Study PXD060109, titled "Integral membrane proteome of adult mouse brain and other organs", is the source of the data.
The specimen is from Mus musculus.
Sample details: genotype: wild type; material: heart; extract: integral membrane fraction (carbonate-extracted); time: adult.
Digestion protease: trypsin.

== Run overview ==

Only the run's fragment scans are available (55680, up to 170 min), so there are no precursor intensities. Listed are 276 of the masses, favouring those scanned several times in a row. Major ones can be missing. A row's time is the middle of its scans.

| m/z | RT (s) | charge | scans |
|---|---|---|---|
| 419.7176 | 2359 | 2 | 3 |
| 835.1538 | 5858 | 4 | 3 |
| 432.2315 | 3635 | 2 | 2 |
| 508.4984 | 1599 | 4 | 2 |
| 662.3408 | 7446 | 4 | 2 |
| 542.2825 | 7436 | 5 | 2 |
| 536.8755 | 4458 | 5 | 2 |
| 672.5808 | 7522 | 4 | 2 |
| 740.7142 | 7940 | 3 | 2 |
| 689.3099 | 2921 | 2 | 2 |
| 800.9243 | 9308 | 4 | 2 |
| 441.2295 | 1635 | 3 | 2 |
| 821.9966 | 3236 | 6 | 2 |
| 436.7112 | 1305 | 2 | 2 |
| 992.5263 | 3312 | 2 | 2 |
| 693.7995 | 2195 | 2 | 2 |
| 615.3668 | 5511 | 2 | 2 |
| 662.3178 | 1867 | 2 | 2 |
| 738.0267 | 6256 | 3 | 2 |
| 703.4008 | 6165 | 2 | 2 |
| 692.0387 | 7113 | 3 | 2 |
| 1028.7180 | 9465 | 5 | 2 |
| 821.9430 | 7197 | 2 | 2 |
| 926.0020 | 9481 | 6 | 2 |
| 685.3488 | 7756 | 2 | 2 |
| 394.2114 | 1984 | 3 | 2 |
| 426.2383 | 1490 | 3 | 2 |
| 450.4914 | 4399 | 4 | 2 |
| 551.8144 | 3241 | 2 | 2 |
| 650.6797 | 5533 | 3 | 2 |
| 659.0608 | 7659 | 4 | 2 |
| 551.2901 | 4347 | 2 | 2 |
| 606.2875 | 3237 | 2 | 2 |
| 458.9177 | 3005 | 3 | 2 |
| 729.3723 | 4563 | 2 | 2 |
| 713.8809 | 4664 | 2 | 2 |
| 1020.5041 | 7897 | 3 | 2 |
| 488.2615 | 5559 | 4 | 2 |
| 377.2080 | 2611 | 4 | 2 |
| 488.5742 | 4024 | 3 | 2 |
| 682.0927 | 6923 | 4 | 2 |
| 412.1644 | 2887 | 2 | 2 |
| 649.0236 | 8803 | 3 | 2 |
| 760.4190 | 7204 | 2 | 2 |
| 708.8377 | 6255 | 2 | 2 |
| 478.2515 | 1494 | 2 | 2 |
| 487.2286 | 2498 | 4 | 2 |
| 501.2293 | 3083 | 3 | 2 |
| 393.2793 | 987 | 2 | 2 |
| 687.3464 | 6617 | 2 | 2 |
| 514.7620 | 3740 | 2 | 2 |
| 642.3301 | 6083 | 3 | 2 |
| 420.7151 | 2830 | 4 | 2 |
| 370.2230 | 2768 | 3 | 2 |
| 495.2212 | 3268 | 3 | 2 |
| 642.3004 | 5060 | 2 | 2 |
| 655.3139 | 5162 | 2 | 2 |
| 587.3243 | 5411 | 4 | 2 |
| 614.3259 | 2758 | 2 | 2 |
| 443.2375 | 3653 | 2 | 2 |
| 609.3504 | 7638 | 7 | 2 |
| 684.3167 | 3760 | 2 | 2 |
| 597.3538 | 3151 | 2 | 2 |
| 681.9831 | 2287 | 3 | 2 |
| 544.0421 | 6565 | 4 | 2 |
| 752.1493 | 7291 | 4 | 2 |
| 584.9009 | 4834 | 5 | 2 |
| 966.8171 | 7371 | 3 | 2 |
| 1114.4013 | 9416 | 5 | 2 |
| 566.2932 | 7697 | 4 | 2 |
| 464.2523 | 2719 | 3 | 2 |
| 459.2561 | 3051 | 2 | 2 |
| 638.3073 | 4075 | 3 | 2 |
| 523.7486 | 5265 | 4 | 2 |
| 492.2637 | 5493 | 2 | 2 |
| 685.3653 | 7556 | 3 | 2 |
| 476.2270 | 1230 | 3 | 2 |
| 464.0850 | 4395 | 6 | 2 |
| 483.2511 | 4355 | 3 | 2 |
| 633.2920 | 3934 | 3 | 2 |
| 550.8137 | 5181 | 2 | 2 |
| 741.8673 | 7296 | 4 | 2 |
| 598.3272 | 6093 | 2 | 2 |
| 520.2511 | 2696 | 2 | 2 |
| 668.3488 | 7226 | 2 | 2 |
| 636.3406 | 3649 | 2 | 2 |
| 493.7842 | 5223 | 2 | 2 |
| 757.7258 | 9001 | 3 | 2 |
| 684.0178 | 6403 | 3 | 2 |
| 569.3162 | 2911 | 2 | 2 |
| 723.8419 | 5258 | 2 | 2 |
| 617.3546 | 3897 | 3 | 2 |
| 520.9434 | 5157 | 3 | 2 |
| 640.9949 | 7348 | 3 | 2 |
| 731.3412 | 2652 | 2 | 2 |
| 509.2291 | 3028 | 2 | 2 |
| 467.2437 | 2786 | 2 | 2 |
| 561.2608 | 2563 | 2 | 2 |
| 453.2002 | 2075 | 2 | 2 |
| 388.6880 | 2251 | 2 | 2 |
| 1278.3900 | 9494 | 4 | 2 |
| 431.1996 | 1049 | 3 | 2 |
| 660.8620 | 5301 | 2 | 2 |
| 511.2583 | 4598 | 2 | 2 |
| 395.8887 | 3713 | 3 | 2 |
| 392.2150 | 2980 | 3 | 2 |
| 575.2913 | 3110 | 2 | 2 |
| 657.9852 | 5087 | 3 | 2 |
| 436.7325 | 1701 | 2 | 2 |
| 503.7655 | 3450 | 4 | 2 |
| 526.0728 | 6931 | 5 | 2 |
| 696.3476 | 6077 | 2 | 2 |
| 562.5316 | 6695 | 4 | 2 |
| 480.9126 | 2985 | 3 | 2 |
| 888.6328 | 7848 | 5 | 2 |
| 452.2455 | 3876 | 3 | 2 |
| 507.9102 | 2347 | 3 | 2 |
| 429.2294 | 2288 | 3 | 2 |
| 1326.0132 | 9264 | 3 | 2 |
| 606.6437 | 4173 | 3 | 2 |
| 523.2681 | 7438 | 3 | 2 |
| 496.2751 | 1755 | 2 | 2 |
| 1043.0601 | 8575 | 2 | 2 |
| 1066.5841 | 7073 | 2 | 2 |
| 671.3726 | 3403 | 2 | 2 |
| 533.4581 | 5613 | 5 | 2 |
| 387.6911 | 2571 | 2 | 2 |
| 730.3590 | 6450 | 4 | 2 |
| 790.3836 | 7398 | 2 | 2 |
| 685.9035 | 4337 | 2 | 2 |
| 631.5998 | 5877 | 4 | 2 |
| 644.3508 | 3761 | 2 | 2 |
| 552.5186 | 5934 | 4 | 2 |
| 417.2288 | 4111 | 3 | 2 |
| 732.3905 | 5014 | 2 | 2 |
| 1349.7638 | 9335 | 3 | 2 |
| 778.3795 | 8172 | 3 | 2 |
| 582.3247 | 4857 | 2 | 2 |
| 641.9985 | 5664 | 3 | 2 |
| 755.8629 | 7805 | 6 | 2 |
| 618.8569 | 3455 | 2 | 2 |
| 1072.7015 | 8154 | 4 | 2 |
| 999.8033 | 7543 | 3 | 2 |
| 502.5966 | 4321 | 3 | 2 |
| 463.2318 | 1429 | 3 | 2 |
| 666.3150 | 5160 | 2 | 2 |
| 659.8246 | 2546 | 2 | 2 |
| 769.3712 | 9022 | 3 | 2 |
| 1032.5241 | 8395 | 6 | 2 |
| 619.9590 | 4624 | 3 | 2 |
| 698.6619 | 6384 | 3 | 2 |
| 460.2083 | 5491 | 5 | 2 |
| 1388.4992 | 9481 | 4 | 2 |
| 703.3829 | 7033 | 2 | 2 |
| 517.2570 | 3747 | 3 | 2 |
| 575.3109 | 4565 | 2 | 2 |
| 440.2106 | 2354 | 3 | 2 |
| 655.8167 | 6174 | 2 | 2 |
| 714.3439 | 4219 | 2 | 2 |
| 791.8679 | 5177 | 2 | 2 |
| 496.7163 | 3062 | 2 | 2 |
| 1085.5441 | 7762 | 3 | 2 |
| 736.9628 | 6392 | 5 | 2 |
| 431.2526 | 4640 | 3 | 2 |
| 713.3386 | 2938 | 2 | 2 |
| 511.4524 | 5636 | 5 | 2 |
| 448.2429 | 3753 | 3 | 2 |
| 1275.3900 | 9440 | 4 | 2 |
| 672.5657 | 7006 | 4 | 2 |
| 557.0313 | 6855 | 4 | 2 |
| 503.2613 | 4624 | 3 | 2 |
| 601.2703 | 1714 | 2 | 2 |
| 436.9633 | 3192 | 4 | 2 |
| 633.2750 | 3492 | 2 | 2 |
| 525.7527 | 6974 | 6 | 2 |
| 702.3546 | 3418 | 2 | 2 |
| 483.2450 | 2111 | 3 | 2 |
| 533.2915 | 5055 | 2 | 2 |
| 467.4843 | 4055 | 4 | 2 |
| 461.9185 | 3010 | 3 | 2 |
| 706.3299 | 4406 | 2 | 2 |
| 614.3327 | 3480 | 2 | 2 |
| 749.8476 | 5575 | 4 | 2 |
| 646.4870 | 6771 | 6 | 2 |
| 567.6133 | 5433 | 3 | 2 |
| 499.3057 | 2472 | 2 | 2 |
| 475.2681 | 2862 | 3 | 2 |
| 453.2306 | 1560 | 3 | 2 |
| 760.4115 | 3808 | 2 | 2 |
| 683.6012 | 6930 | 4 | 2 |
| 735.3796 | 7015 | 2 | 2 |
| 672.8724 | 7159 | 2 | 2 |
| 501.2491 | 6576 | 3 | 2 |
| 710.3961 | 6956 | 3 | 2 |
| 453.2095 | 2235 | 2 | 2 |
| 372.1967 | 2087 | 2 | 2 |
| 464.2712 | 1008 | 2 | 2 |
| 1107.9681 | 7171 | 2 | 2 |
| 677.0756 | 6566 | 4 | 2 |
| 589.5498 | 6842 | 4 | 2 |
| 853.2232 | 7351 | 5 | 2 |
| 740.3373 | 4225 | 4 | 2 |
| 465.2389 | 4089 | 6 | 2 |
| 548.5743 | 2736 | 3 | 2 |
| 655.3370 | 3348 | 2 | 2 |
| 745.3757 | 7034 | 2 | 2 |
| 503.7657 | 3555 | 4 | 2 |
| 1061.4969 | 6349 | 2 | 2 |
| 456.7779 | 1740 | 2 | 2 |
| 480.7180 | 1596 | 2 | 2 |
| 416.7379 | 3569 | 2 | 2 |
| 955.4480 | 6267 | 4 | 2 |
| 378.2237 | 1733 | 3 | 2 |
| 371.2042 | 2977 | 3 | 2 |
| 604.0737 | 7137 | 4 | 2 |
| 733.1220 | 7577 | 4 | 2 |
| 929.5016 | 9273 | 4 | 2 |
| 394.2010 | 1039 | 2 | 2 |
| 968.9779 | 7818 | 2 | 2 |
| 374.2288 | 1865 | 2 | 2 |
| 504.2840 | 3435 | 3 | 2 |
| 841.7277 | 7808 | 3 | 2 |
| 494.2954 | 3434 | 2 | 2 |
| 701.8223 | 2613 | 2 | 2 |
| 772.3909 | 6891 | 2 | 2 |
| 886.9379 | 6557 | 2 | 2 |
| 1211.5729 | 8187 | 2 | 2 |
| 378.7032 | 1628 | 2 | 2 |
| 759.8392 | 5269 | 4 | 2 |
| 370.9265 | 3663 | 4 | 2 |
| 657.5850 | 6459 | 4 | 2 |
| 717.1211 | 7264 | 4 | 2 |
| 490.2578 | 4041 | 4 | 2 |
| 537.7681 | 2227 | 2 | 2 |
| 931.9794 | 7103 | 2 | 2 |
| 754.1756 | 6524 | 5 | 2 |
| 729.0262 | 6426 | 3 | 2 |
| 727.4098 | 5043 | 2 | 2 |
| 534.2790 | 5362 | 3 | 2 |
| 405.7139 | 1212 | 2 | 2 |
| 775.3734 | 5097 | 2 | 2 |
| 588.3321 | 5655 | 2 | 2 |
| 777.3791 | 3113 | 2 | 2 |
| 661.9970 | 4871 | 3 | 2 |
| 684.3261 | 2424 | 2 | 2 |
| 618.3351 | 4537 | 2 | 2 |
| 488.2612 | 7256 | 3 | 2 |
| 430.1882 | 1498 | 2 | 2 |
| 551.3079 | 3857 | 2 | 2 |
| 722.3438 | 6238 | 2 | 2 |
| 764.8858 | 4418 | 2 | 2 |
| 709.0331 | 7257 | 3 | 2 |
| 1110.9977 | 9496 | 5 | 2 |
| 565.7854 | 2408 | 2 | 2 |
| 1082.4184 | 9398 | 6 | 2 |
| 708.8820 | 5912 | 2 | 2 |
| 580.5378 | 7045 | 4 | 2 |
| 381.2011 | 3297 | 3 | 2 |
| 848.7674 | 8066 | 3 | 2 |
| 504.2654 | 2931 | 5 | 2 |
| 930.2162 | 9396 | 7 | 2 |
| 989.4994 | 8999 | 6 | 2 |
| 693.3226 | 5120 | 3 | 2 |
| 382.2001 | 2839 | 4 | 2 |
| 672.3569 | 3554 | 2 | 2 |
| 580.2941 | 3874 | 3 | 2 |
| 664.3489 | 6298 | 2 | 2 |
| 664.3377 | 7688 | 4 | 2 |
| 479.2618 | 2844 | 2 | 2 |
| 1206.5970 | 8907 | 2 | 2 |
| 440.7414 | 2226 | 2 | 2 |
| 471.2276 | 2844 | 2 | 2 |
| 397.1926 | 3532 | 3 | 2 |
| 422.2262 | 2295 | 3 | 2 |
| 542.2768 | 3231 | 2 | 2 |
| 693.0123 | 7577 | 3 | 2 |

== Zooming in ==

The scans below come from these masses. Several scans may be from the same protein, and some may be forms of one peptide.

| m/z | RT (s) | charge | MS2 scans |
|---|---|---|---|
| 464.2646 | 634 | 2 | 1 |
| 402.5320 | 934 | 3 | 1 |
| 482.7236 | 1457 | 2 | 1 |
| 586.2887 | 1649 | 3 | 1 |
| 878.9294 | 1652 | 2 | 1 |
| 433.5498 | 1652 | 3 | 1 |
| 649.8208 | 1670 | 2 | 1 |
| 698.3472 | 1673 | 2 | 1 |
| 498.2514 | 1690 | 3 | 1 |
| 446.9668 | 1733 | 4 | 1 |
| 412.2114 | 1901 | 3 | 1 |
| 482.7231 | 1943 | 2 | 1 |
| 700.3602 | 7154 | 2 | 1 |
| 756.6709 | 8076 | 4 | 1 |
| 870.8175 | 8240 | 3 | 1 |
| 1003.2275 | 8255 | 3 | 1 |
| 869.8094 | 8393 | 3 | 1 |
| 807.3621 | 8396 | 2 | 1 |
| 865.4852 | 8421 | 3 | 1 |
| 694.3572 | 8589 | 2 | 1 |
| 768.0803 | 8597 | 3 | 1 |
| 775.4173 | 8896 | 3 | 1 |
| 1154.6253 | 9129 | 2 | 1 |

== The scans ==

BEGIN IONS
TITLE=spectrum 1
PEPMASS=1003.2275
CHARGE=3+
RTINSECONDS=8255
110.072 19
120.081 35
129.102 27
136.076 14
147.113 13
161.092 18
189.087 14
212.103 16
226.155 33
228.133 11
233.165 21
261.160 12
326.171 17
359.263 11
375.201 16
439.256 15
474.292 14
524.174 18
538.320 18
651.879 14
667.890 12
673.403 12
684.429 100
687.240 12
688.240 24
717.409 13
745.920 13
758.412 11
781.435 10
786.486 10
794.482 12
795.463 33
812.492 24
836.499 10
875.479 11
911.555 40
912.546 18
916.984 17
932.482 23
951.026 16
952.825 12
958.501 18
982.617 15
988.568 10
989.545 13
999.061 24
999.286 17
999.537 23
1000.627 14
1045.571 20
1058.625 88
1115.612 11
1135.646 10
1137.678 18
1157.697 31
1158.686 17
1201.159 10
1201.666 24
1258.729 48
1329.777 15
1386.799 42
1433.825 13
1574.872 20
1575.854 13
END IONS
Possible identities:
1. TSPKSVKFLFGGLAGMGATVFVQPLDLVK (confidence 99%)
Protein: Mitochondrial 2-oxoglutarate/malate carrier protein (Slc25a11, Q9CR62)
Ion assignments:
| m/z | ion |
|---|---|
| 147.113 | y1 |
| 359.263 | y3 |
| 474.292 | y4 |
| 684.429 | y6 |
| 812.492 | y7 |
| 911.555 | y8 |
| 1058.625 | y9 |
| 1157.697 | y10 |
| 1258.729 | y11 |
| 1329.777 | y12 |
| 1386.799 | y13 |
| 1574.872 | y15 |
| 189.087 | b2 |
| 1135.646 | b10 |
| 1433.825 | b14 |
| 717.409 | b14++ |
| 745.920 | b15++ |
| 875.479 | b18++ |
| 129.102 | y1-H2O |
| 794.482 | y7-H2O |
| 795.463 | y7-NH3 |
| 916.984 | b19-H2O++ |
| 161.092 | a2 |
| 226.155 | internal-PK |
| 228.133 | internal-VQ |
| 233.165 | internal-FL-CO |
| 261.160 | internal-FL |
| 326.171 | internal-PLD |
| 375.201 | internal-FVQ |
| 439.256 | internal-PLDL |
| 538.320 | internal-PLDLV |
| 120.081 | Imm-F |

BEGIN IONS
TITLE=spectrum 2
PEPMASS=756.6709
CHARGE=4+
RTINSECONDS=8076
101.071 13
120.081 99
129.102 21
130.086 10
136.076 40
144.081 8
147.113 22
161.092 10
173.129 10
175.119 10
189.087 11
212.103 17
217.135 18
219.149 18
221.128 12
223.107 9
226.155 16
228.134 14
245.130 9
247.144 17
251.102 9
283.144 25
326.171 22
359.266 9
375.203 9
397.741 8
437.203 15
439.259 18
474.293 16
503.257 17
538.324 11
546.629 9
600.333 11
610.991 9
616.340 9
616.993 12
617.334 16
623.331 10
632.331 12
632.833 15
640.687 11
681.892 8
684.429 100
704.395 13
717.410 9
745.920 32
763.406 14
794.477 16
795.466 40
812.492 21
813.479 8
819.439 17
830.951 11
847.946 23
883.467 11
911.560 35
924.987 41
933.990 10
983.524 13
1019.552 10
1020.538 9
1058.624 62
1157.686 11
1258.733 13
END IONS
Relative to scan 1, this peptide measures about 15.99 Da heavier. Recurring here: that scan's y3, y4, y6, y7, y8, y9, y10 and y11. Shifted by that mass, divided by the ion's charge: that scan's b18++ to 883.467.
Possible identities:
1. TSPKSVKFLFGGLAGM[Oxidation]GATVFVQPLDLVK (confidence 99%)
Protein: Mitochondrial 2-oxoglutarate/malate carrier protein (Slc25a11, Q9CR62)
Ion assignments:
| m/z | ion |
|---|---|
| 147.113 | y1 |
| 359.266 | y3 |
| 474.293 | y4 |
| 684.429 | y6 |
| 812.492 | y7 |
| 911.560 | y8 |
| 1058.624 | y9 |
| 1157.686 | y10 |
| 1258.733 | y11 |
| 189.087 | b2 |
| 600.333 | b6 |
| 681.892 | b13++ |
| 717.410 | b14++ |
| 745.920 | b15++ |
| 819.439 | b16++ |
| 546.629 | b16+++ |
| 847.946 | b17++ |
| 883.467 | b18++ |
| 933.990 | b19++ |
| 983.524 | b20++ |
| 129.102 | y1-H2O |
| 130.086 | y1-NH3 |
| 794.477 | y7-H2O |
| 795.466 | y7-NH3 |
| 397.741 | y7-H2O++ |
| 616.340 | b12-H2O++ |
| 924.987 | b19-H2O++ |
| 161.092 | a2 |
| 219.149 | internal-VF-CO |
| 226.155 | internal-PK |
| 228.134 | internal-VQ |
| 247.144 | internal-VF |
| 326.171 | internal-PLD |
| 375.203 | internal-FVQ |
| 439.259 | internal-PLDL |
| 538.324 | internal-PLDLV |
| 101.071 | Imm-Q |
| 120.081 | Imm-F |

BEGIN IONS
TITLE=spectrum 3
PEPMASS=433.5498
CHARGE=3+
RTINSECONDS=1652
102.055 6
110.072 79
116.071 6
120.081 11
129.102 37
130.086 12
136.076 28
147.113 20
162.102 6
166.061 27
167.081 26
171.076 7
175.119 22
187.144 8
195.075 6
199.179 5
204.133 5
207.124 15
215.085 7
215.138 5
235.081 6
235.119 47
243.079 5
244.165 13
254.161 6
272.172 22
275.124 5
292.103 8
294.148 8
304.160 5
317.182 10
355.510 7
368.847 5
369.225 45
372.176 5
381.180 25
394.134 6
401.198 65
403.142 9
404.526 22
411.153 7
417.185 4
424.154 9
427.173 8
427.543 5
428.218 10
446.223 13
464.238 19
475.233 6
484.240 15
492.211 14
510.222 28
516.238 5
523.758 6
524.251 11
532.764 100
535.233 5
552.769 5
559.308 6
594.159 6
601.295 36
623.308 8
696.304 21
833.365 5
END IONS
Possible identities:
1. PHHSGREEPRP (confidence 99%)
Protein: NADH dehydrogenase [ubiquinone] iron-sulfur protein 5 (Ndufs5, Q99LY9)
Ion assignments:
| m/z | ion |
|---|---|
| 116.071 | y1 |
| 272.172 | y2 |
| 369.225 | y3 |
| 464.238 | y8++ |
| 532.764 | y9++ |
| 355.510 | y9+++ |
| 601.295 | y10++ |
| 235.119 | b2 |
| 372.176 | b3 |
| 516.238 | b5 |
| 401.198 | b7++ |
| 254.161 | y2-H2O |
| 523.758 | y9-H2O++ |
| 524.251 | y9-NH3++ |
| 207.124 | a2 |
| 427.543 | precursor-H2O+++ |
| 275.124 | internal-HH |
| 102.055 | Imm-E |
| 110.072 | Imm-H |

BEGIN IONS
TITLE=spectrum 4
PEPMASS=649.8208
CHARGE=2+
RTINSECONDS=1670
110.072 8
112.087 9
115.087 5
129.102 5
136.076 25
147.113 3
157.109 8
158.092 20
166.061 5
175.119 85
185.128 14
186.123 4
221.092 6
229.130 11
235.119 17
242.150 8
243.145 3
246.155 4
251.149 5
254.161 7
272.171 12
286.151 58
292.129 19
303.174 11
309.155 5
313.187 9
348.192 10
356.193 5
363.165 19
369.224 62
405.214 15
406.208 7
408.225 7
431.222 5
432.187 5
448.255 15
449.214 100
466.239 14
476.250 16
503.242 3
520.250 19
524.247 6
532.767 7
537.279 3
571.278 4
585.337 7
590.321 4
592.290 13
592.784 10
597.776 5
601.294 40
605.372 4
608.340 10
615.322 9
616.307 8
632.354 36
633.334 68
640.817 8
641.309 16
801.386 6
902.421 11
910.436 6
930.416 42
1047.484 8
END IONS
The same neutral mass as scan 3, in a different charge state and at about the same time. The peaks in common include that scan's b2, y2, y3, y9++ and y10++.
Possible identities:
1. PHHSGREEPRP (confidence 99%)
Protein: NADH dehydrogenase [ubiquinone] iron-sulfur protein 5 (Ndufs5, Q99LY9)
Ion assignments:
| m/z | ion |
|---|---|
| 272.171 | y2 |
| 369.224 | y3 |
| 532.767 | y9++ |
| 601.294 | y10++ |
| 235.119 | b2 |
| 930.416 | b8 |
| 592.290 | b10++ |
| 254.161 | y2-H2O |
| 910.436 | y8-NH3 |
| 524.247 | y9-NH3++ |
| 592.784 | y10-NH3++ |
| 902.421 | a8 |
| 640.817 | precursor-H2O++ |
| 641.309 | precursor-NH3++ |
| 110.072 | Imm-H |
| 112.087 | Imm-R-NH3 |

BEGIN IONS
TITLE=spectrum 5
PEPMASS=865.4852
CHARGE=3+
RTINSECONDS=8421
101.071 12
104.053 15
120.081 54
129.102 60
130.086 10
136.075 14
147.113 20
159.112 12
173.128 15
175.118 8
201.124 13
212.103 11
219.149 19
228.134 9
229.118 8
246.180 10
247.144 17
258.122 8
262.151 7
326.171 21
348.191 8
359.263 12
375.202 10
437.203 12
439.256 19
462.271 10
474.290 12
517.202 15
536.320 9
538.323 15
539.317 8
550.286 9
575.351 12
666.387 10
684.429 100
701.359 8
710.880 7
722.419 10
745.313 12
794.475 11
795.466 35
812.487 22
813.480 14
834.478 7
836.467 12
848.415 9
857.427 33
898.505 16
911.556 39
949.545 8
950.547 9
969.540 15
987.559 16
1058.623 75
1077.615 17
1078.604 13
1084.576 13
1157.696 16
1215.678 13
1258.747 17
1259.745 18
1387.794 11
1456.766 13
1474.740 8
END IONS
Against scan 1, the neutral mass is about 413.23 Da lighter. The peaks in common include scan 1's y3, y4, y6, y7, y8, y9, y10 and y11. Moved by the same mass, divided by the ion's charge: scan 1's b10 to 722.419 (b6 here), b15++ to 539.317 (b11++ here).
Possible identities:
1. SVKFLFGGLAGMGATVFVQPLDLVK (confidence 99%)
Protein: Mitochondrial 2-oxoglutarate/malate carrier protein (Slc25a11, Q9CR62)
Ion assignments:
| m/z | ion |
|---|---|
| 147.113 | y1 |
| 246.180 | y2 |
| 359.263 | y3 |
| 474.290 | y4 |
| 684.429 | y6 |
| 812.487 | y7 |
| 911.556 | y8 |
| 1058.623 | y9 |
| 1157.696 | y10 |
| 1258.747 | y11 |
| 462.271 | b4 |
| 575.351 | b5 |
| 722.419 | b6 |
| 836.467 | b8 |
| 949.545 | b9 |
| 1077.615 | b11 |
| 539.317 | b11++ |
| 129.102 | y1-H2O |
| 130.086 | y1-NH3 |
| 794.475 | y7-H2O |
| 795.466 | y7-NH3 |
| 710.880 | b15-NH3++ |
| 1215.678 | b24-H2O++ |
| 159.112 | a2 |
| 173.128 | internal-TV-CO |
| 201.124 | internal-TV |
| 219.149 | internal-VF-CO |
| 228.134 | internal-VQ |
| 229.118 | internal-LD |
| 247.144 | internal-VF |
| 326.171 | internal-PLD |
| 348.191 | internal-TVF |
| 375.202 | internal-FVQ |
| 439.256 | internal-PLDL |
| 536.320 | internal-KFLF |
| 538.323 | internal-PLDLV |
| 101.071 | Imm-Q |
| 104.053 | Imm-M |
| 120.081 | Imm-F |
| 950.547 | b9 isotope |
| 1259.745 | y11 isotope |

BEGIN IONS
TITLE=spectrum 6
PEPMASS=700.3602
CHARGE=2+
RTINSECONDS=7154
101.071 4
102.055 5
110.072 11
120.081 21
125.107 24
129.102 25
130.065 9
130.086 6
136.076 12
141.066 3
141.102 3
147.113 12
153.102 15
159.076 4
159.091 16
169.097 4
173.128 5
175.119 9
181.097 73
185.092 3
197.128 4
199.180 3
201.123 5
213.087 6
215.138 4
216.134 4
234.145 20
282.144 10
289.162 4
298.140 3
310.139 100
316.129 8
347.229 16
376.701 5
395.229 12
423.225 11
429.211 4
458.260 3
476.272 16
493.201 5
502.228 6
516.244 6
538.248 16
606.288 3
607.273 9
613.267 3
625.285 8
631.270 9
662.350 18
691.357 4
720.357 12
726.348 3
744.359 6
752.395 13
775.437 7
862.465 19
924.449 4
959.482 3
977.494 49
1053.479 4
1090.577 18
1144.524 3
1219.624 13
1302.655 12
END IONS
Possible identities: unidentified

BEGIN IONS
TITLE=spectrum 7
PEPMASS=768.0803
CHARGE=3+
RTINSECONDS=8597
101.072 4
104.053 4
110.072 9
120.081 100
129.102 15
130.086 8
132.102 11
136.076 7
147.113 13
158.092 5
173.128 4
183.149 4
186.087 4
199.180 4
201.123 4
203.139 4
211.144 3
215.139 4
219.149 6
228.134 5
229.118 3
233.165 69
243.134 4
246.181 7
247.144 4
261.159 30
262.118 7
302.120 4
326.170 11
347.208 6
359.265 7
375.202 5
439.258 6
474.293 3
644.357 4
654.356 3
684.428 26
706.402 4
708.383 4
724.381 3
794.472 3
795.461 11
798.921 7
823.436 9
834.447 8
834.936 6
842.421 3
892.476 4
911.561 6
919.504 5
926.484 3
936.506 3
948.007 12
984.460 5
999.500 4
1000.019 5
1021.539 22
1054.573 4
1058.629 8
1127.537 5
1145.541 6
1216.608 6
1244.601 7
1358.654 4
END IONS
Possible identities: not identified

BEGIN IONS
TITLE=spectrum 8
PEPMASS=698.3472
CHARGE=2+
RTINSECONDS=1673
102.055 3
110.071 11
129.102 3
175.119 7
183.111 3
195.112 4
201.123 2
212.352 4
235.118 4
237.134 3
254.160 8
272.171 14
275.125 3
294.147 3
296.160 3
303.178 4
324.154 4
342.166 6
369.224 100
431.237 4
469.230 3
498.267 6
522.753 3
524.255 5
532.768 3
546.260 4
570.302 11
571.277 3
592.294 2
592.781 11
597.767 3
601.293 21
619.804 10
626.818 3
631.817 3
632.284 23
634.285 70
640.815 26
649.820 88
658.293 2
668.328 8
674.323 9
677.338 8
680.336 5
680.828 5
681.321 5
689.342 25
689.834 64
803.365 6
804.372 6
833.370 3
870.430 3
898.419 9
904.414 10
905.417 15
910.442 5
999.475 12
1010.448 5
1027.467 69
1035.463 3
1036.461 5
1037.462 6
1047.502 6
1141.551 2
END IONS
Against scan 3, the neutral mass is about 97.05 Da heavier. Recurring here: that scan's y2, y3, y9++ and y10++. Moved by the same mass: that scan's b3 to 469.230 (b4 here).
Possible identities:
1. PPHHSGREEPRP (confidence 99%)
Protein: NADH dehydrogenase [ubiquinone] iron-sulfur protein 5 (Ndufs5, Q99LY9)
Ion assignments:
| m/z | ion |
|---|---|
| 272.171 | y2 |
| 369.224 | y3 |
| 498.267 | y4 |
| 532.768 | y9++ |
| 601.293 | y10++ |
| 649.820 | y11++ |
| 195.112 | b2 |
| 469.230 | b4 |
| 898.419 | b8 |
| 1027.467 | b9 |
| 640.815 | b11++ |
| 254.160 | y2-H2O |
| 910.442 | y8-NH3 |
| 1047.502 | y9-NH3 |
| 524.255 | y9-NH3++ |
| 592.294 | y10-H2O++ |
| 592.781 | y10-NH3++ |
| 1010.448 | b9-NH3 |
| 870.430 | a8 |
| 999.475 | a9 |
| 689.342 | precursor-H2O++ |
| 689.834 | precursor-NH3++ |
| 235.118 | internal-PH |
| 275.125 | internal-HH |
| 102.055 | Imm-E |
| 110.071 | Imm-H |

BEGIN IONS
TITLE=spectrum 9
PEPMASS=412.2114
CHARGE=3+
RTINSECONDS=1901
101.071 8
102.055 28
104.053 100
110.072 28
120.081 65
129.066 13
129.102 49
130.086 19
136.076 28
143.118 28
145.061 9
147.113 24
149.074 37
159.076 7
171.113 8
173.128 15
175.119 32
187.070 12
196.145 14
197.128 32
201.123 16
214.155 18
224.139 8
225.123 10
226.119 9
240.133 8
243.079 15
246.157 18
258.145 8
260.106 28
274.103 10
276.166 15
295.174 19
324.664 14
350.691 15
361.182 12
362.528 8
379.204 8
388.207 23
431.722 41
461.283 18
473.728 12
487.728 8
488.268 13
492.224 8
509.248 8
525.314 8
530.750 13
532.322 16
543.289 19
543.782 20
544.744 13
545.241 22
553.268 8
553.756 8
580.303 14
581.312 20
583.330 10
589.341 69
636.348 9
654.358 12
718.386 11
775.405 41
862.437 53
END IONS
Possible identities:
1. MQLSGEGAK[Carbamidomethyl]TR (confidence 90%)
Protein: Mitochondrial 2-oxoglutarate/malate carrier protein (Slc25a11, Q9CR62)
Ion assignments:
| m/z | ion |
|---|---|
| 175.119 | y1 |
| 276.166 | y2 |
| 461.283 | y3 |
| 532.322 | y4 |
| 589.341 | y5 |
| 295.174 | y5++ |
| 718.386 | y6 |
| 775.405 | y7 |
| 388.207 | y7++ |
| 862.437 | y8 |
| 431.722 | y8++ |
| 488.268 | y9++ |
| 260.106 | b2 |
| 350.691 | y6-H2O++ |
| 379.204 | y7-H2O++ |
| 543.289 | y10-H2O++ |
| 543.782 | y10-NH3++ |
| 243.079 | b2-NH3 |
| 129.066 | internal-GA |
| 145.061 | internal-SG |
| 159.076 | internal-GE-CO |
| 173.128 | internal-LS-CO |
| 187.070 | internal-GE |
| 201.123 | internal-LS |
| 240.133 | internal-LSG-H2O |
| 258.145 | internal-LSG |
| 274.103 | internal-SGE |
| 101.071 | Imm-Q |
| 102.055 | Imm-E |
| 104.053 | Imm-M |

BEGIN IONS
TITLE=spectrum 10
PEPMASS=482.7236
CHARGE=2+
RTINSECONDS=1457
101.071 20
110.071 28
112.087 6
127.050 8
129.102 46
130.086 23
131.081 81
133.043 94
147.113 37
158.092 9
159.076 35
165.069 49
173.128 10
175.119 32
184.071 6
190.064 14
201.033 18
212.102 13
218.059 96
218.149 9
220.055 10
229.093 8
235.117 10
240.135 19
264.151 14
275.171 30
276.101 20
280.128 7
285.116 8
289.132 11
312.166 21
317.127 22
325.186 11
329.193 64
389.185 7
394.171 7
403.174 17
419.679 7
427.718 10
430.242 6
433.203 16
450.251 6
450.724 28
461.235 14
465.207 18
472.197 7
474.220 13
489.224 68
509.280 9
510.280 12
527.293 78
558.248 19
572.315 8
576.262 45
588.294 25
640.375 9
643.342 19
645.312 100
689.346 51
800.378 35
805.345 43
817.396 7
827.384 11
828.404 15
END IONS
Possible identities:
1. M[Oxidation]QLS[Formyl]GEGAK (confidence 90%)
Protein: Mitochondrial 2-oxoglutarate/malate carrier protein (Slc25a11, Q9CR62)
Ion assignments:
| m/z | ion |
|---|---|
| 147.113 | y1 |
| 218.149 | y2 |
| 275.171 | y3 |
| 461.235 | y5 |
| 576.262 | y6 |
| 689.346 | y7 |
| 276.101 | b2 |
| 389.185 | b3 |
| 129.102 | y1-H2O |
| 130.086 | y1-NH3 |
| 558.248 | y6-H2O |
| 800.378 | y8-NH3 |
| 212.102 | b2-CH4SO |
| 325.186 | b3-CH4SO |
| 450.724 | precursor-CH4SO++ |
| 101.071 | Imm-Q |

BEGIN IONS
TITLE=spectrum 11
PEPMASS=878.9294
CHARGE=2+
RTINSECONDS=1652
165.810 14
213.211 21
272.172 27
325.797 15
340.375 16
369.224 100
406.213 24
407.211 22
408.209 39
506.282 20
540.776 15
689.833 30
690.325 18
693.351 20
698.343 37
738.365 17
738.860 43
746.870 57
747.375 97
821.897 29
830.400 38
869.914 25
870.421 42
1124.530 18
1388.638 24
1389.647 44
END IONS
Relative to scan 8, the neutral mass is about 361.16 Da heavier. Shared peaks include that scan's y2 and y3. Shifted by that mass: scan 8's b4 to 830.400 (b7 here), b9 to 1388.638 (b12 here).
Possible identities:
1. YTPPPHHSGREEPRP (confidence 90%)
Protein: NADH dehydrogenase [ubiquinone] iron-sulfur protein 5 (Ndufs5, Q99LY9)
Ion assignments:
| m/z | ion |
|---|---|
| 272.172 | y2 |
| 369.224 | y3 |
| 698.343 | y12++ |
| 746.870 | y13++ |
| 830.400 | b7 |
| 1388.638 | b12 |
| 689.833 | y12-NH3++ |
| 738.365 | y13-NH3++ |
| 869.914 | precursor-H2O++ |
| 870.421 | precursor-NH3++ |
| 747.375 | y13++ isotope |

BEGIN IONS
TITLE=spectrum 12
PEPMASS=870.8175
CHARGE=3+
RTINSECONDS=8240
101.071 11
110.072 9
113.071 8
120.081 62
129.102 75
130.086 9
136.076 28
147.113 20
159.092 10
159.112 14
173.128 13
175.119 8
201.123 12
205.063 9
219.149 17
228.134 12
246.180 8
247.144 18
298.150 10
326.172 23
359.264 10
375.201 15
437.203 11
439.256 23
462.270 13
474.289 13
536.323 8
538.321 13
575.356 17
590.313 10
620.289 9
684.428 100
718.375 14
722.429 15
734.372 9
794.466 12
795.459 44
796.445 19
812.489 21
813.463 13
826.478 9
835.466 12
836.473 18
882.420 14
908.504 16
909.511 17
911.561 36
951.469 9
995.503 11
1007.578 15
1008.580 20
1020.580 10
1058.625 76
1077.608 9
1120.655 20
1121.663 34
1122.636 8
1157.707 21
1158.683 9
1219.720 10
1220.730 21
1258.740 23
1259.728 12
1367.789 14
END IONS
Relative to scan 5, the neutral mass is about 16.00 Da heavier. The peaks in common include that scan's y3, y4, y6, y7, y8, y9, y10 and y11.
Possible identities:
1. SVKFLFGGLAGM[Oxidation]GATVFVQPLDLVK (confidence 99%)
Protein: Mitochondrial 2-oxoglutarate/malate carrier protein (Slc25a11, Q9CR62)
Ion assignments:
| m/z | ion |
|---|---|
| 147.113 | y1 |
| 246.180 | y2 |
| 359.264 | y3 |
| 474.289 | y4 |
| 684.428 | y6 |
| 812.489 | y7 |
| 911.561 | y8 |
| 1058.625 | y9 |
| 1157.707 | y10 |
| 1258.740 | y11 |
| 462.270 | b4 |
| 575.356 | b5 |
| 722.429 | b6 |
| 836.473 | b8 |
| 1020.580 | b10 |
| 1077.608 | b11 |
| 129.102 | y1-H2O |
| 130.086 | y1-NH3 |
| 794.466 | y7-H2O |
| 795.459 | y7-NH3 |
| 718.375 | b15-H2O++ |
| 159.112 | a2 |
| 173.128 | internal-TV-CO |
| 201.123 | internal-TV |
| 205.063 | internal-GM[Oxidation] |
| 219.149 | internal-VF-CO |
| 228.134 | internal-VQ |
| 247.144 | internal-VF |
| 326.172 | internal-PLD |
| 375.201 | internal-FVQ |
| 439.256 | internal-PLDL |
| 536.323 | internal-KFLF |
| 538.321 | internal-PLDLV |
| 101.071 | Imm-Q |
| 120.081 | Imm-F |

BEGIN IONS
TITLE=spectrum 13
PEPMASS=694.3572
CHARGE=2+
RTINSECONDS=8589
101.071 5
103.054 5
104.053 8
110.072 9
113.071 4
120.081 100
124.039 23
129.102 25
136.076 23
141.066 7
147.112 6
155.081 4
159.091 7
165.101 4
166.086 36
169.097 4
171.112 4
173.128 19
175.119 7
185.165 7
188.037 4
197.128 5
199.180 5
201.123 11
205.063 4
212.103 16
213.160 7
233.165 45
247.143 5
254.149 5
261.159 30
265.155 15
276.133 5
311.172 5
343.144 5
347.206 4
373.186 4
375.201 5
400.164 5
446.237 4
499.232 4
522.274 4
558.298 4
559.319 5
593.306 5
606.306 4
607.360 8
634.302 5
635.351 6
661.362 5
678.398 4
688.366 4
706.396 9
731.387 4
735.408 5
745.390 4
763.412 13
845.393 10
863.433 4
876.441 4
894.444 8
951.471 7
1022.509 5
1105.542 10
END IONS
Possible identities:
1. FLFGGLAGMGATVF (confidence 99%)
Protein: Mitochondrial 2-oxoglutarate/malate carrier protein (Slc25a11, Q9CR62)
Ion assignments:
| m/z | ion |
|---|---|
| 166.086 | y1 |
| 265.155 | y2 |
| 261.159 | b2 |
| 522.274 | b5 |
| 635.351 | b6 |
| 706.396 | b7 |
| 763.412 | b8 |
| 894.444 | b9 |
| 951.471 | b10 |
| 1022.509 | b11 |
| 247.143 | y2-H2O |
| 745.390 | b8-H2O |
| 876.441 | b9-H2O |
| 1105.542 | b12-H2O |
| 233.165 | a2 |
| 607.360 | a6 |
| 678.398 | a7 |
| 171.112 | internal-GL |
| 173.128 | internal-TV-CO |
| 201.123 | internal-TV |
| 373.186 | internal-LAGM |
| 375.201 | internal-LFGG |
| 104.053 | Imm-M |
| 120.081 | Imm-F |

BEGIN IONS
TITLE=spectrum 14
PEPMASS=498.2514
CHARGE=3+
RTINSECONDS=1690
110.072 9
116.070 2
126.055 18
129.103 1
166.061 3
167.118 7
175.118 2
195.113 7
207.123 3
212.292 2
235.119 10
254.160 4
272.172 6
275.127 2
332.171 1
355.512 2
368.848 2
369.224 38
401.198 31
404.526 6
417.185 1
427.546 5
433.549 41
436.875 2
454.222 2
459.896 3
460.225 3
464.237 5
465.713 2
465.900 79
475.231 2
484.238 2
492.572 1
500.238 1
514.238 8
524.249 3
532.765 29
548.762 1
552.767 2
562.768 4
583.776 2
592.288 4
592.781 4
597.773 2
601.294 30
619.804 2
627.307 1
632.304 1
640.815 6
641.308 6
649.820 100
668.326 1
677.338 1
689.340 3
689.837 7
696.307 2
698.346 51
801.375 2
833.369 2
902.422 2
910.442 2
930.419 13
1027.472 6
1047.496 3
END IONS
Against scan 8, this peptide measures about 97.05 Da heavier. The peaks in common include that scan's b2, y2, y3, y9++, y10++ and y11++. Moved by the same mass, divided by the ion's charge: that scan's b11++ to 689.340 (b12++ here).
Possible identities:
1. PPPHHSGREEPRP (confidence 99%)
Protein: NADH dehydrogenase [ubiquinone] iron-sulfur protein 5 (Ndufs5, Q99LY9)
Ion assignments:
| m/z | ion |
|---|---|
| 116.070 | y1 |
| 272.172 | y2 |
| 369.224 | y3 |
| 627.307 | y5 |
| 464.237 | y8++ |
| 532.765 | y9++ |
| 601.294 | y10++ |
| 401.198 | y10+++ |
| 649.820 | y11++ |
| 433.549 | y11+++ |
| 698.346 | y12++ |
| 465.900 | y12+++ |
| 195.113 | b2 |
| 562.768 | b10++ |
| 689.340 | b12++ |
| 254.160 | y2-H2O |
| 910.442 | y8-NH3 |
| 1047.496 | y9-NH3 |
| 524.249 | y9-NH3++ |
| 592.288 | y10-H2O++ |
| 592.781 | y10-NH3++ |
| 640.815 | y11-H2O++ |
| 641.308 | y11-NH3++ |
| 689.837 | y12-NH3++ |
| 167.118 | a2 |
| 492.572 | precursor-NH3+++ |
| 207.123 | internal-PH-CO |
| 235.119 | internal-PH |
| 275.127 | internal-HH |
| 332.171 | internal-PPH |
| 110.072 | Imm-H |

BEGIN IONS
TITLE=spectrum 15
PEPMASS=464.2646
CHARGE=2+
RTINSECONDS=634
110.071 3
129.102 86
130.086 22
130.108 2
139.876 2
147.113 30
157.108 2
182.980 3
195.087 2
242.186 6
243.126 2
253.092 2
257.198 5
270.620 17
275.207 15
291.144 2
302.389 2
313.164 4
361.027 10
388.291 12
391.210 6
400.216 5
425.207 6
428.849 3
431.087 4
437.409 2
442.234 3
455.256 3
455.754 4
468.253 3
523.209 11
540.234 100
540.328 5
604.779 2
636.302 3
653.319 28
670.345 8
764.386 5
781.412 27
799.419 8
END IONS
Possible identities:
1. RMHDIKK (confidence 75%)
Protein: NADH dehydrogenase [ubiquinone] iron-sulfur protein 5 (Ndufs5, Q99LY9), if the peptide is right
Ion assignments:
| m/z | ion |
|---|---|
| 147.113 | y1 |
| 275.207 | y2 |
| 388.291 | y3 |
| 425.207 | b3 |
| 540.234 | b4 |
| 270.620 | b4++ |
| 653.319 | b5 |
| 781.412 | b6 |
| 391.210 | b6++ |
| 129.102 | y1-H2O |
| 130.086 | y1-NH3 |
| 257.198 | y2-H2O |
| 523.209 | b4-NH3 |
| 764.386 | b6-NH3 |
| 455.256 | precursor-H2O++ |
| 455.754 | precursor-NH3++ |
| 242.186 | internal-IK |
| 253.092 | internal-HD |
| 110.071 | Imm-H |

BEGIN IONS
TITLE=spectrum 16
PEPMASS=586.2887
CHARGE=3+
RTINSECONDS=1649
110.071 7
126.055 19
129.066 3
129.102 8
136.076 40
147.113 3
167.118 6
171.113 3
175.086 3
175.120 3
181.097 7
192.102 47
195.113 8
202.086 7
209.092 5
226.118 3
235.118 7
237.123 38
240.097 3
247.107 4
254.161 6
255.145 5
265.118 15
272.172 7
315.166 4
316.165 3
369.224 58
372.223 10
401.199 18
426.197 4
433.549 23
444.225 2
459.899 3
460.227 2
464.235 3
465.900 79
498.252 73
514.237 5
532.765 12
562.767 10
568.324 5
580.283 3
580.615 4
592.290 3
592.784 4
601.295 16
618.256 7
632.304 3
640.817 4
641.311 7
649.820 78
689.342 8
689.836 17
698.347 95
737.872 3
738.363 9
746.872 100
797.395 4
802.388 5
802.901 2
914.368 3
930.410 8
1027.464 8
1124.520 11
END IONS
Same neutral mass as scan 11, in a different charge state and at about the same time. Recurring here: scan 11's y2, y3, y12++ and y13++.
Possible identities:
1. YTPPPHHSGREEPRP (confidence 99%)
Protein: NADH dehydrogenase [ubiquinone] iron-sulfur protein 5 (Ndufs5, Q99LY9)
Ion assignments:
| m/z | ion |
|---|---|
| 272.172 | y2 |
| 369.224 | y3 |
| 464.235 | y8++ |
| 532.765 | y9++ |
| 601.295 | y10++ |
| 649.820 | y11++ |
| 698.347 | y12++ |
| 465.900 | y12+++ |
| 746.872 | y13++ |
| 498.252 | y13+++ |
| 797.395 | y14++ |
| 265.118 | b2 |
| 254.161 | y2-H2O |
| 255.145 | y2-NH3 |
| 592.290 | y10-H2O++ |
| 592.784 | y10-NH3++ |
| 640.817 | y11-H2O++ |
| 641.311 | y11-NH3++ |
| 689.342 | y12-H2O++ |
| 689.836 | y12-NH3++ |
| 737.872 | y13-H2O++ |
| 738.363 | y13-NH3++ |
| 247.107 | b2-H2O |
| 237.123 | a2 |
| 580.283 | precursor-H2O+++ |
| 580.615 | precursor-NH3+++ |
| 167.118 | internal-PP-CO |
| 195.113 | internal-PP |
| 235.118 | internal-PH |
| 110.071 | Imm-H |
| 136.076 | Imm-Y |

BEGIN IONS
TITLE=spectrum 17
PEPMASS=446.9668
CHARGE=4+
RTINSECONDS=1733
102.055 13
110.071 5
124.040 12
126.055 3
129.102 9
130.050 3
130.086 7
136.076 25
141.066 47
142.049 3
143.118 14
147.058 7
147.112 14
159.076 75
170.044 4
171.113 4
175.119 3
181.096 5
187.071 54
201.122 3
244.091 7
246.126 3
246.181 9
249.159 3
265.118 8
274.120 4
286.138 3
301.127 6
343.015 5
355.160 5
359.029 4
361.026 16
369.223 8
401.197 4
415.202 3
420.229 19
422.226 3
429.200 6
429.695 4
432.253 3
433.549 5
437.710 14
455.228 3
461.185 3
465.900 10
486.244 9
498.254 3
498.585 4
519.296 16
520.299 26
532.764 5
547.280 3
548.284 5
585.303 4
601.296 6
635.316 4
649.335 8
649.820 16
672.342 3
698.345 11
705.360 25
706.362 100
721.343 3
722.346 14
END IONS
Possible identities:
1. [Formyl]-YTPPPHHSGREEPRP (confidence 40%)
2. YT[Formyl]PPPHHSGREEPRP (confidence 10%)
Protein: NADH dehydrogenase [ubiquinone] iron-sulfur protein 5 (Ndufs5, Q99LY9), if the peptide is right
Ion assignments (first sequence):
| m/z | ion |
|---|---|
| 369.223 | y3 |
| 532.764 | y9++ |
| 601.296 | y10++ |
| 401.197 | y10+++ |
| 649.820 | y11++ |
| 433.549 | y11+++ |
| 698.345 | y12++ |
| 465.900 | y12+++ |
| 498.254 | y13+++ |
| 721.343 | b6 |
| 429.695 | b7++ |
| 455.228 | y8-H2O++ |
| 265.118 | a2 |
| 102.055 | Imm-E |
| 110.071 | Imm-H |
| 136.076 | Imm-Y |
| 498.585 | y13+++ isotope |

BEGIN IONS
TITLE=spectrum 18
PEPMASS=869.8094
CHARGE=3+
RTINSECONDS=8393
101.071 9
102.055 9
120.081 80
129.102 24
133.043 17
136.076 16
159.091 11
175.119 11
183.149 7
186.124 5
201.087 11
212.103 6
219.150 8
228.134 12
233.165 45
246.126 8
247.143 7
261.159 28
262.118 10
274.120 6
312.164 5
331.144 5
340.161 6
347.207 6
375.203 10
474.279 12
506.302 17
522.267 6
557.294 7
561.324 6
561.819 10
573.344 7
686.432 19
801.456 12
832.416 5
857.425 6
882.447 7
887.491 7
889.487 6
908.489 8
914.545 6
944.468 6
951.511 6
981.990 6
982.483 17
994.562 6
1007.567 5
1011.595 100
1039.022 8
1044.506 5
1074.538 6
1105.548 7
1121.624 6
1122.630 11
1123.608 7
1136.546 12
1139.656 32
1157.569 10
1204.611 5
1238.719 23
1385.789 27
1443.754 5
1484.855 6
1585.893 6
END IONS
Against scan 13, the neutral mass is about 1219.71 Da heavier. Recurring here: scan 13's b2 and b5. Shifted by that mass: that scan's y1 to 1385.789 (y11 here), y2 to 1484.855 (y12 here).
Possible identities:
1. FLFGGLAGMGATVFVQPLDLVK[Carbamidomethyl]NR (confidence 75%)
Protein: Mitochondrial 2-oxoglutarate/malate carrier protein (Slc25a11, Q9CR62), if the peptide is right
Ion assignments:
| m/z | ion |
|---|---|
| 175.119 | y1 |
| 474.279 | y3 |
| 573.344 | y4 |
| 686.432 | y5 |
| 801.456 | y6 |
| 914.545 | y7 |
| 1011.595 | y8 |
| 506.302 | y8++ |
| 1139.656 | y9 |
| 1238.719 | y10 |
| 1385.789 | y11 |
| 1484.855 | y12 |
| 1585.893 | y13 |
| 951.511 | y17++ |
| 261.159 | b2 |
| 522.267 | b5 |
| 994.562 | y8-NH3 |
| 1122.630 | y9-NH3 |
| 561.324 | y9-H2O++ |
| 561.819 | y9-NH3++ |
| 1105.548 | b12-H2O |
| 1204.611 | b13-H2O |
| 233.165 | a2 |
| 219.150 | internal-VF-CO |
| 228.134 | internal-VQ |
| 247.143 | internal-VF |
| 262.118 | internal-FGG |
| 375.203 | internal-FVQ |
| 101.071 | Imm-Q |
| 120.081 | Imm-F |

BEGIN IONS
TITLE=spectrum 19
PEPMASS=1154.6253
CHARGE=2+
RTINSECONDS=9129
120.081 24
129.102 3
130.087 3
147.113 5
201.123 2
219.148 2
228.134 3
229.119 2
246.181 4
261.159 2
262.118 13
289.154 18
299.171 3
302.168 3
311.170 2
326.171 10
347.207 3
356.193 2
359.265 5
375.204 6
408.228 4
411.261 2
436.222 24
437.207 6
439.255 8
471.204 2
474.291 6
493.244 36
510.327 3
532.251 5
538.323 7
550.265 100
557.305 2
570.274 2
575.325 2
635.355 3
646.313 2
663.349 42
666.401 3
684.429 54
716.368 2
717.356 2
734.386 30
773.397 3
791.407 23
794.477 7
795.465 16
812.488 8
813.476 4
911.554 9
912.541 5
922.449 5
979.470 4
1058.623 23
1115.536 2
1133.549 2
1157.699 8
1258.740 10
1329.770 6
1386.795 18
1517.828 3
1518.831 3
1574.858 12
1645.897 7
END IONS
Against scan 5, this peptide measures about 286.20 Da lighter. Shared peaks include scan 5's y3, y4, y6, y7, y8, y9, y10 and y11. Shifted by that mass: scan 5's b5 to 289.154 (b2 here), b6 to 436.222 (b3 here), b8 to 550.265 (b5 here), b9 to 663.349 (b6 here), b11 to 791.407 (b8 here).
Possible identities:
1. [Formyl]-FLFGGLAGMGATVFVQPLDLVK (confidence 90%)
Protein: Mitochondrial 2-oxoglutarate/malate carrier protein (Slc25a11, Q9CR62)
Ion assignments:
| m/z | ion |
|---|---|
| 147.113 | y1 |
| 246.181 | y2 |
| 359.265 | y3 |
| 474.291 | y4 |
| 684.429 | y6 |
| 812.488 | y7 |
| 911.554 | y8 |
| 1058.623 | y9 |
| 1157.699 | y10 |
| 1258.740 | y11 |
| 1329.770 | y12 |
| 1386.795 | y13 |
| 1517.828 | y14 |
| 1574.858 | y15 |
| 1645.897 | y16 |
| 289.154 | b2 |
| 436.222 | b3 |
| 493.244 | b4 |
| 550.265 | b5 |
| 663.349 | b6 |
| 734.386 | b7 |
| 791.407 | b8 |
| 922.449 | b9 |
| 979.470 | b10 |
| 129.102 | y1-H2O |
| 130.087 | y1-NH3 |
| 794.477 | y7-H2O |
| 795.465 | y7-NH3 |
| 532.251 | b5-H2O |
| 773.397 | b8-H2O |
| 1133.549 | b12-H2O |
| 261.159 | a2 |
| 408.228 | a3 |
| 635.355 | a6 |
| 201.123 | internal-TV |
| 228.134 | internal-VQ |
| 229.119 | internal-LD |
| 262.118 | internal-FGG |
| 299.171 | internal-GGLA |
| 326.171 | internal-PLD |
| 375.204 | internal-FVQ |
| 439.255 | internal-PLDL |
| 538.323 | internal-PLDLV |
| 120.081 | Imm-F |
| 1518.831 | y14 isotope |

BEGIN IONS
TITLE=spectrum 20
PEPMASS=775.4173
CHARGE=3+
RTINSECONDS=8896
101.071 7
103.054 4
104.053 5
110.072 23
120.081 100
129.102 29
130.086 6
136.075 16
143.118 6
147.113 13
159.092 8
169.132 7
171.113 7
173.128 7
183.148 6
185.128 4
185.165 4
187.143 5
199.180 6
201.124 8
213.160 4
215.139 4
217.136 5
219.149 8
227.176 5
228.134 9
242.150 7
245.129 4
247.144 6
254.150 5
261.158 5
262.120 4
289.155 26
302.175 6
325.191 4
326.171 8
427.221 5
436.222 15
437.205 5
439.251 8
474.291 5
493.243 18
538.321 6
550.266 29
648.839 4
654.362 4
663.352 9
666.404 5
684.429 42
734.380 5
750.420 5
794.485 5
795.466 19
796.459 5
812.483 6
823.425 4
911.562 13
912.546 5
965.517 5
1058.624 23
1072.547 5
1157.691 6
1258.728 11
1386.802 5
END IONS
Against scan 19, the neutral mass is about 15.99 Da heavier. Shared peaks include scan 19's y4, y6, y7, y8, y9, y10, y11 and y13.
Possible identities:
1. [Formyl]-FLFGGLAGM[Oxidation]GATVFVQPLDLVK (confidence 85%)
Protein: Mitochondrial 2-oxoglutarate/malate carrier protein (Slc25a11, Q9CR62)
Ion assignments:
| m/z | ion |
|---|---|
| 147.113 | y1 |
| 474.291 | y4 |
| 684.429 | y6 |
| 812.483 | y7 |
| 911.562 | y8 |
| 1058.624 | y9 |
| 1157.691 | y10 |
| 1258.728 | y11 |
| 1386.802 | y13 |
| 289.155 | b2 |
| 436.222 | b3 |
| 493.243 | b4 |
| 550.266 | b5 |
| 663.352 | b6 |
| 734.380 | b7 |
| 129.102 | y1-H2O |
| 130.086 | y1-NH3 |
| 794.485 | y7-H2O |
| 795.466 | y7-NH3 |
| 261.158 | a2 |
| 143.118 | internal-GL-CO |
| 171.113 | internal-GL |
| 173.128 | internal-TV-CO |
| 185.128 | internal-LA |
| 185.165 | internal-LV-CO |
| 201.124 | internal-TV |
| 213.160 | internal-LV |
| 219.149 | internal-VF-CO |
| 228.134 | internal-VQ |
| 242.150 | internal-GLA |
| 247.144 | internal-VF |
| 262.120 | internal-FGG |
| 326.171 | internal-PLD |
| 439.251 | internal-PLDL |
| 538.321 | internal-PLDLV |
| 101.071 | Imm-Q |
| 104.053 | Imm-M |
| 120.081 | Imm-F |

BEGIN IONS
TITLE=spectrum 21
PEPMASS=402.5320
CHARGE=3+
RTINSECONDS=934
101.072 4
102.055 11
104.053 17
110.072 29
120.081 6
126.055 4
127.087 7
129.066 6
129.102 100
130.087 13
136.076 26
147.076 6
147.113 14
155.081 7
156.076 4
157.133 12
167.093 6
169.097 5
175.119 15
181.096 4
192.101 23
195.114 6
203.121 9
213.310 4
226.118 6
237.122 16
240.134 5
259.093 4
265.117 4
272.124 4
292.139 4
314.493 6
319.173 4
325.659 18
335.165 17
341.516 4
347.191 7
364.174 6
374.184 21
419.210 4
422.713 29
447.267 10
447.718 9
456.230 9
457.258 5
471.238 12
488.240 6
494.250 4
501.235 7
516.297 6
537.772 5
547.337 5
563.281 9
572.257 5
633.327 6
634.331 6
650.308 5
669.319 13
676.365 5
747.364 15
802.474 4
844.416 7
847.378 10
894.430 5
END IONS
Compared with scan 16, this peptide measures about 551.27 Da lighter. Shared peaks include that scan's b2. Shifted by that mass, divided by the ion's charge: scan 16's y10++ to 325.659 (y5++ here), y11++ to 374.184 (y6++ here), y12++ to 422.713 (y7++ here), y13++ to 471.238 (y8++ here), y13+++ to 314.493 (y8+++ here).
Possible identities:
1. YTPPPH[Carbamidomethyl]HSGR (confidence 75%)
Protein: NADH dehydrogenase [ubiquinone] iron-sulfur protein 5 (Ndufs5, Q99LY9), if the peptide is right
Ion assignments:
| m/z | ion |
|---|---|
| 175.119 | y1 |
| 319.173 | y3 |
| 456.230 | y4 |
| 650.308 | y5 |
| 325.659 | y5++ |
| 747.364 | y6 |
| 374.184 | y6++ |
| 844.416 | y7 |
| 422.713 | y7++ |
| 471.238 | y8++ |
| 314.493 | y8+++ |
| 265.117 | b2 |
| 237.122 | a2 |
| 110.072 | Imm-H |
| 136.076 | Imm-Y |

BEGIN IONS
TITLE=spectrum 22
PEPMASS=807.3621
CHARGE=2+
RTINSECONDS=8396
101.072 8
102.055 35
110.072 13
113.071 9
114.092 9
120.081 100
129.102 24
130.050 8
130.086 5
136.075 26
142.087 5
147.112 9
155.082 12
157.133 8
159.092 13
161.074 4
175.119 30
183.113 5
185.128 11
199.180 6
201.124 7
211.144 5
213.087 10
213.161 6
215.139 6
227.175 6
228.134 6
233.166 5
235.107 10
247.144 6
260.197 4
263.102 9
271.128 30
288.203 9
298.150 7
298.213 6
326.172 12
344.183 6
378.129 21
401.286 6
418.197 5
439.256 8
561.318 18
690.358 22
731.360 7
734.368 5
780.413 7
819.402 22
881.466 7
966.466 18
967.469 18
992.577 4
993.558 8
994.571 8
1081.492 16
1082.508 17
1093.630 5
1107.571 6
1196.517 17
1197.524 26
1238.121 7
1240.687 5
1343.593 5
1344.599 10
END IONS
Possible identities:
1. [Formyl]-IEFDDFEEC[Carbamidomethyl]LLR (confidence 85%)
Protein: NADH dehydrogenase [ubiquinone] iron-sulfur protein 5 (Ndufs5, Q99LY9)
Ion assignments:
| m/z | ion |
|---|---|
| 175.119 | y1 |
| 288.203 | y2 |
| 401.286 | y3 |
| 561.318 | y4 |
| 690.358 | y5 |
| 819.402 | y6 |
| 966.466 | y7 |
| 1081.492 | y8 |
| 1196.517 | y9 |
| 1343.593 | y10 |
| 142.087 | b1 |
| 271.128 | b2 |
| 418.197 | b3 |
| 114.092 | a1 |
| 378.129 | internal-FDD |
| 102.055 | Imm-E |
| 120.081 | Imm-F |
| 967.469 | y7 isotope |

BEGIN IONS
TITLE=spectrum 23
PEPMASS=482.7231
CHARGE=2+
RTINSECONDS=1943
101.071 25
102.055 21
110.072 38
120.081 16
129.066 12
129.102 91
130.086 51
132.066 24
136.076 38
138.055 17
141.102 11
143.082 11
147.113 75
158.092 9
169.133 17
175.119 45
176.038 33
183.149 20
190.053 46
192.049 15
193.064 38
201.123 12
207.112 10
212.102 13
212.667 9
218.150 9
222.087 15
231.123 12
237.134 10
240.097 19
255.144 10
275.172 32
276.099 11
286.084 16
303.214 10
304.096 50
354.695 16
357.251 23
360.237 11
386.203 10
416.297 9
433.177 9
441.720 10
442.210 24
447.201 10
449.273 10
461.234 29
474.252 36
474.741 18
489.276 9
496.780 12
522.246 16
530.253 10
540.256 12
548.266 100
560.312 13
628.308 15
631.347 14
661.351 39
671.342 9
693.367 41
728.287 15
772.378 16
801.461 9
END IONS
Same precursor as scan 10, but 8 min later. A modification may sit on another residue here, which would move the fragments between the two sites. Shared peaks include scan 10's y1, y2, y3 and y5.
Possible identities:
1. [Formyl]-M[Oxidation]QLSGEGAK (confidence 90%)
Protein: Mitochondrial 2-oxoglutarate/malate carrier protein (Slc25a11, Q9CR62)
Ion assignments:
| m/z | ion |
|---|---|
| 147.113 | y1 |
| 218.150 | y2 |
| 275.172 | y3 |
| 461.234 | y5 |
| 231.123 | y5++ |
| 548.266 | y6 |
| 661.351 | y7 |
| 176.038 | b1 |
| 304.096 | b2 |
| 129.102 | y1-H2O |
| 130.086 | y1-NH3 |
| 201.123 | y2-NH3 |
| 386.203 | y4-H2O |
| 530.253 | y6-H2O |
| 772.378 | y8-NH3 |
| 240.097 | b2-CH4SO |
| 286.084 | b2-H2O |
| 276.099 | a2 |
| 101.071 | Imm-Q |
| 102.055 | Imm-E |

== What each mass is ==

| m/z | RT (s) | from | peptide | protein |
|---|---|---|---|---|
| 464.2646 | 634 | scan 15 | RMHDIKK (uncertain) | Ndufs5, if the peptide is right |
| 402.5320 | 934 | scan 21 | YTPPPH[Carbamidomethyl]HSGR (uncertain) | Ndufs5, if the peptide is right |
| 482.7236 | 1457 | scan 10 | M[Oxidation]QLS[Formyl]GEGAK | Slc25a11 |
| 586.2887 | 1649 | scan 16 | YTPPPHHSGREEPRP | Ndufs5 |
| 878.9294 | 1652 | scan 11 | YTPPPHHSGREEPRP | Ndufs5 |
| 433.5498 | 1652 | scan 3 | PHHSGREEPRP | Ndufs5 |
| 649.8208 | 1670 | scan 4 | PHHSGREEPRP | Ndufs5 |
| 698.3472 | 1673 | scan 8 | PPHHSGREEPRP | Ndufs5 |
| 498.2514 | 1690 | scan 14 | PPPHHSGREEPRP | Ndufs5 |
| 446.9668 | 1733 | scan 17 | [Formyl]-YTPPPHHSGREEPRP (only a guess) | Ndufs5, if the peptide is right |
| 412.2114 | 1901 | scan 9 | MQLSGEGAK[Carbamidomethyl]TR | Slc25a11 |
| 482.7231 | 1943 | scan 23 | [Formyl]-M[Oxidation]QLSGEGAK | Slc25a11 |
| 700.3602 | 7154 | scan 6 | unlabelled | - |
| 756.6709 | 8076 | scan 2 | TSPKSVKFLFGGLAGM[Oxidation]GATVFVQPLDLVK | Slc25a11 |
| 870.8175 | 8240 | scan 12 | SVKFLFGGLAGM[Oxidation]GATVFVQPLDLVK | Slc25a11 |
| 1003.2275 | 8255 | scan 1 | TSPKSVKFLFGGLAGMGATVFVQPLDLVK | Slc25a11 |
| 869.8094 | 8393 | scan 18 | FLFGGLAGMGATVFVQPLDLVK[Carbamidomethyl]NR (uncertain) | Slc25a11, if the peptide is right |
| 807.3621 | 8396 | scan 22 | [Formyl]-IEFDDFEEC[Carbamidomethyl]LLR | Ndufs5 |
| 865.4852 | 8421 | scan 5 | SVKFLFGGLAGMGATVFVQPLDLVK | Slc25a11 |
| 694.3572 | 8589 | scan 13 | FLFGGLAGMGATVF | Slc25a11 |
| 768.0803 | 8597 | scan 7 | unlabelled | - |
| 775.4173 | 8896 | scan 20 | [Formyl]-FLFGGLAGM[Oxidation]GATVFVQPLDLVK | Slc25a11 |
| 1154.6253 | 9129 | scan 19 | [Formyl]-FLFGGLAGMGATVFVQPLDLVK | Slc25a11 |

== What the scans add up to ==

- Scans 1, 2, 5, 9, 10, 12, 13, 19, 20 and 23: 6 peptides of Mitochondrial 2-oxoglutarate/malate carrier protein (Slc25a11, Q9CR62). These scans cover residues 18-46 and 49-59 of its 314 residues. Scan 18 may belong here too.
- Scans 3, 4, 8, 11, 14, 16 and 22: 5 peptides of NADH dehydrogenase [ubiquinone] iron-sulfur protein 5 (Ndufs5, Q99LY9). These scans cover residues 58-69 and 92-106 of its 106 residues. Scans 15, 17 and 21 may belong here too.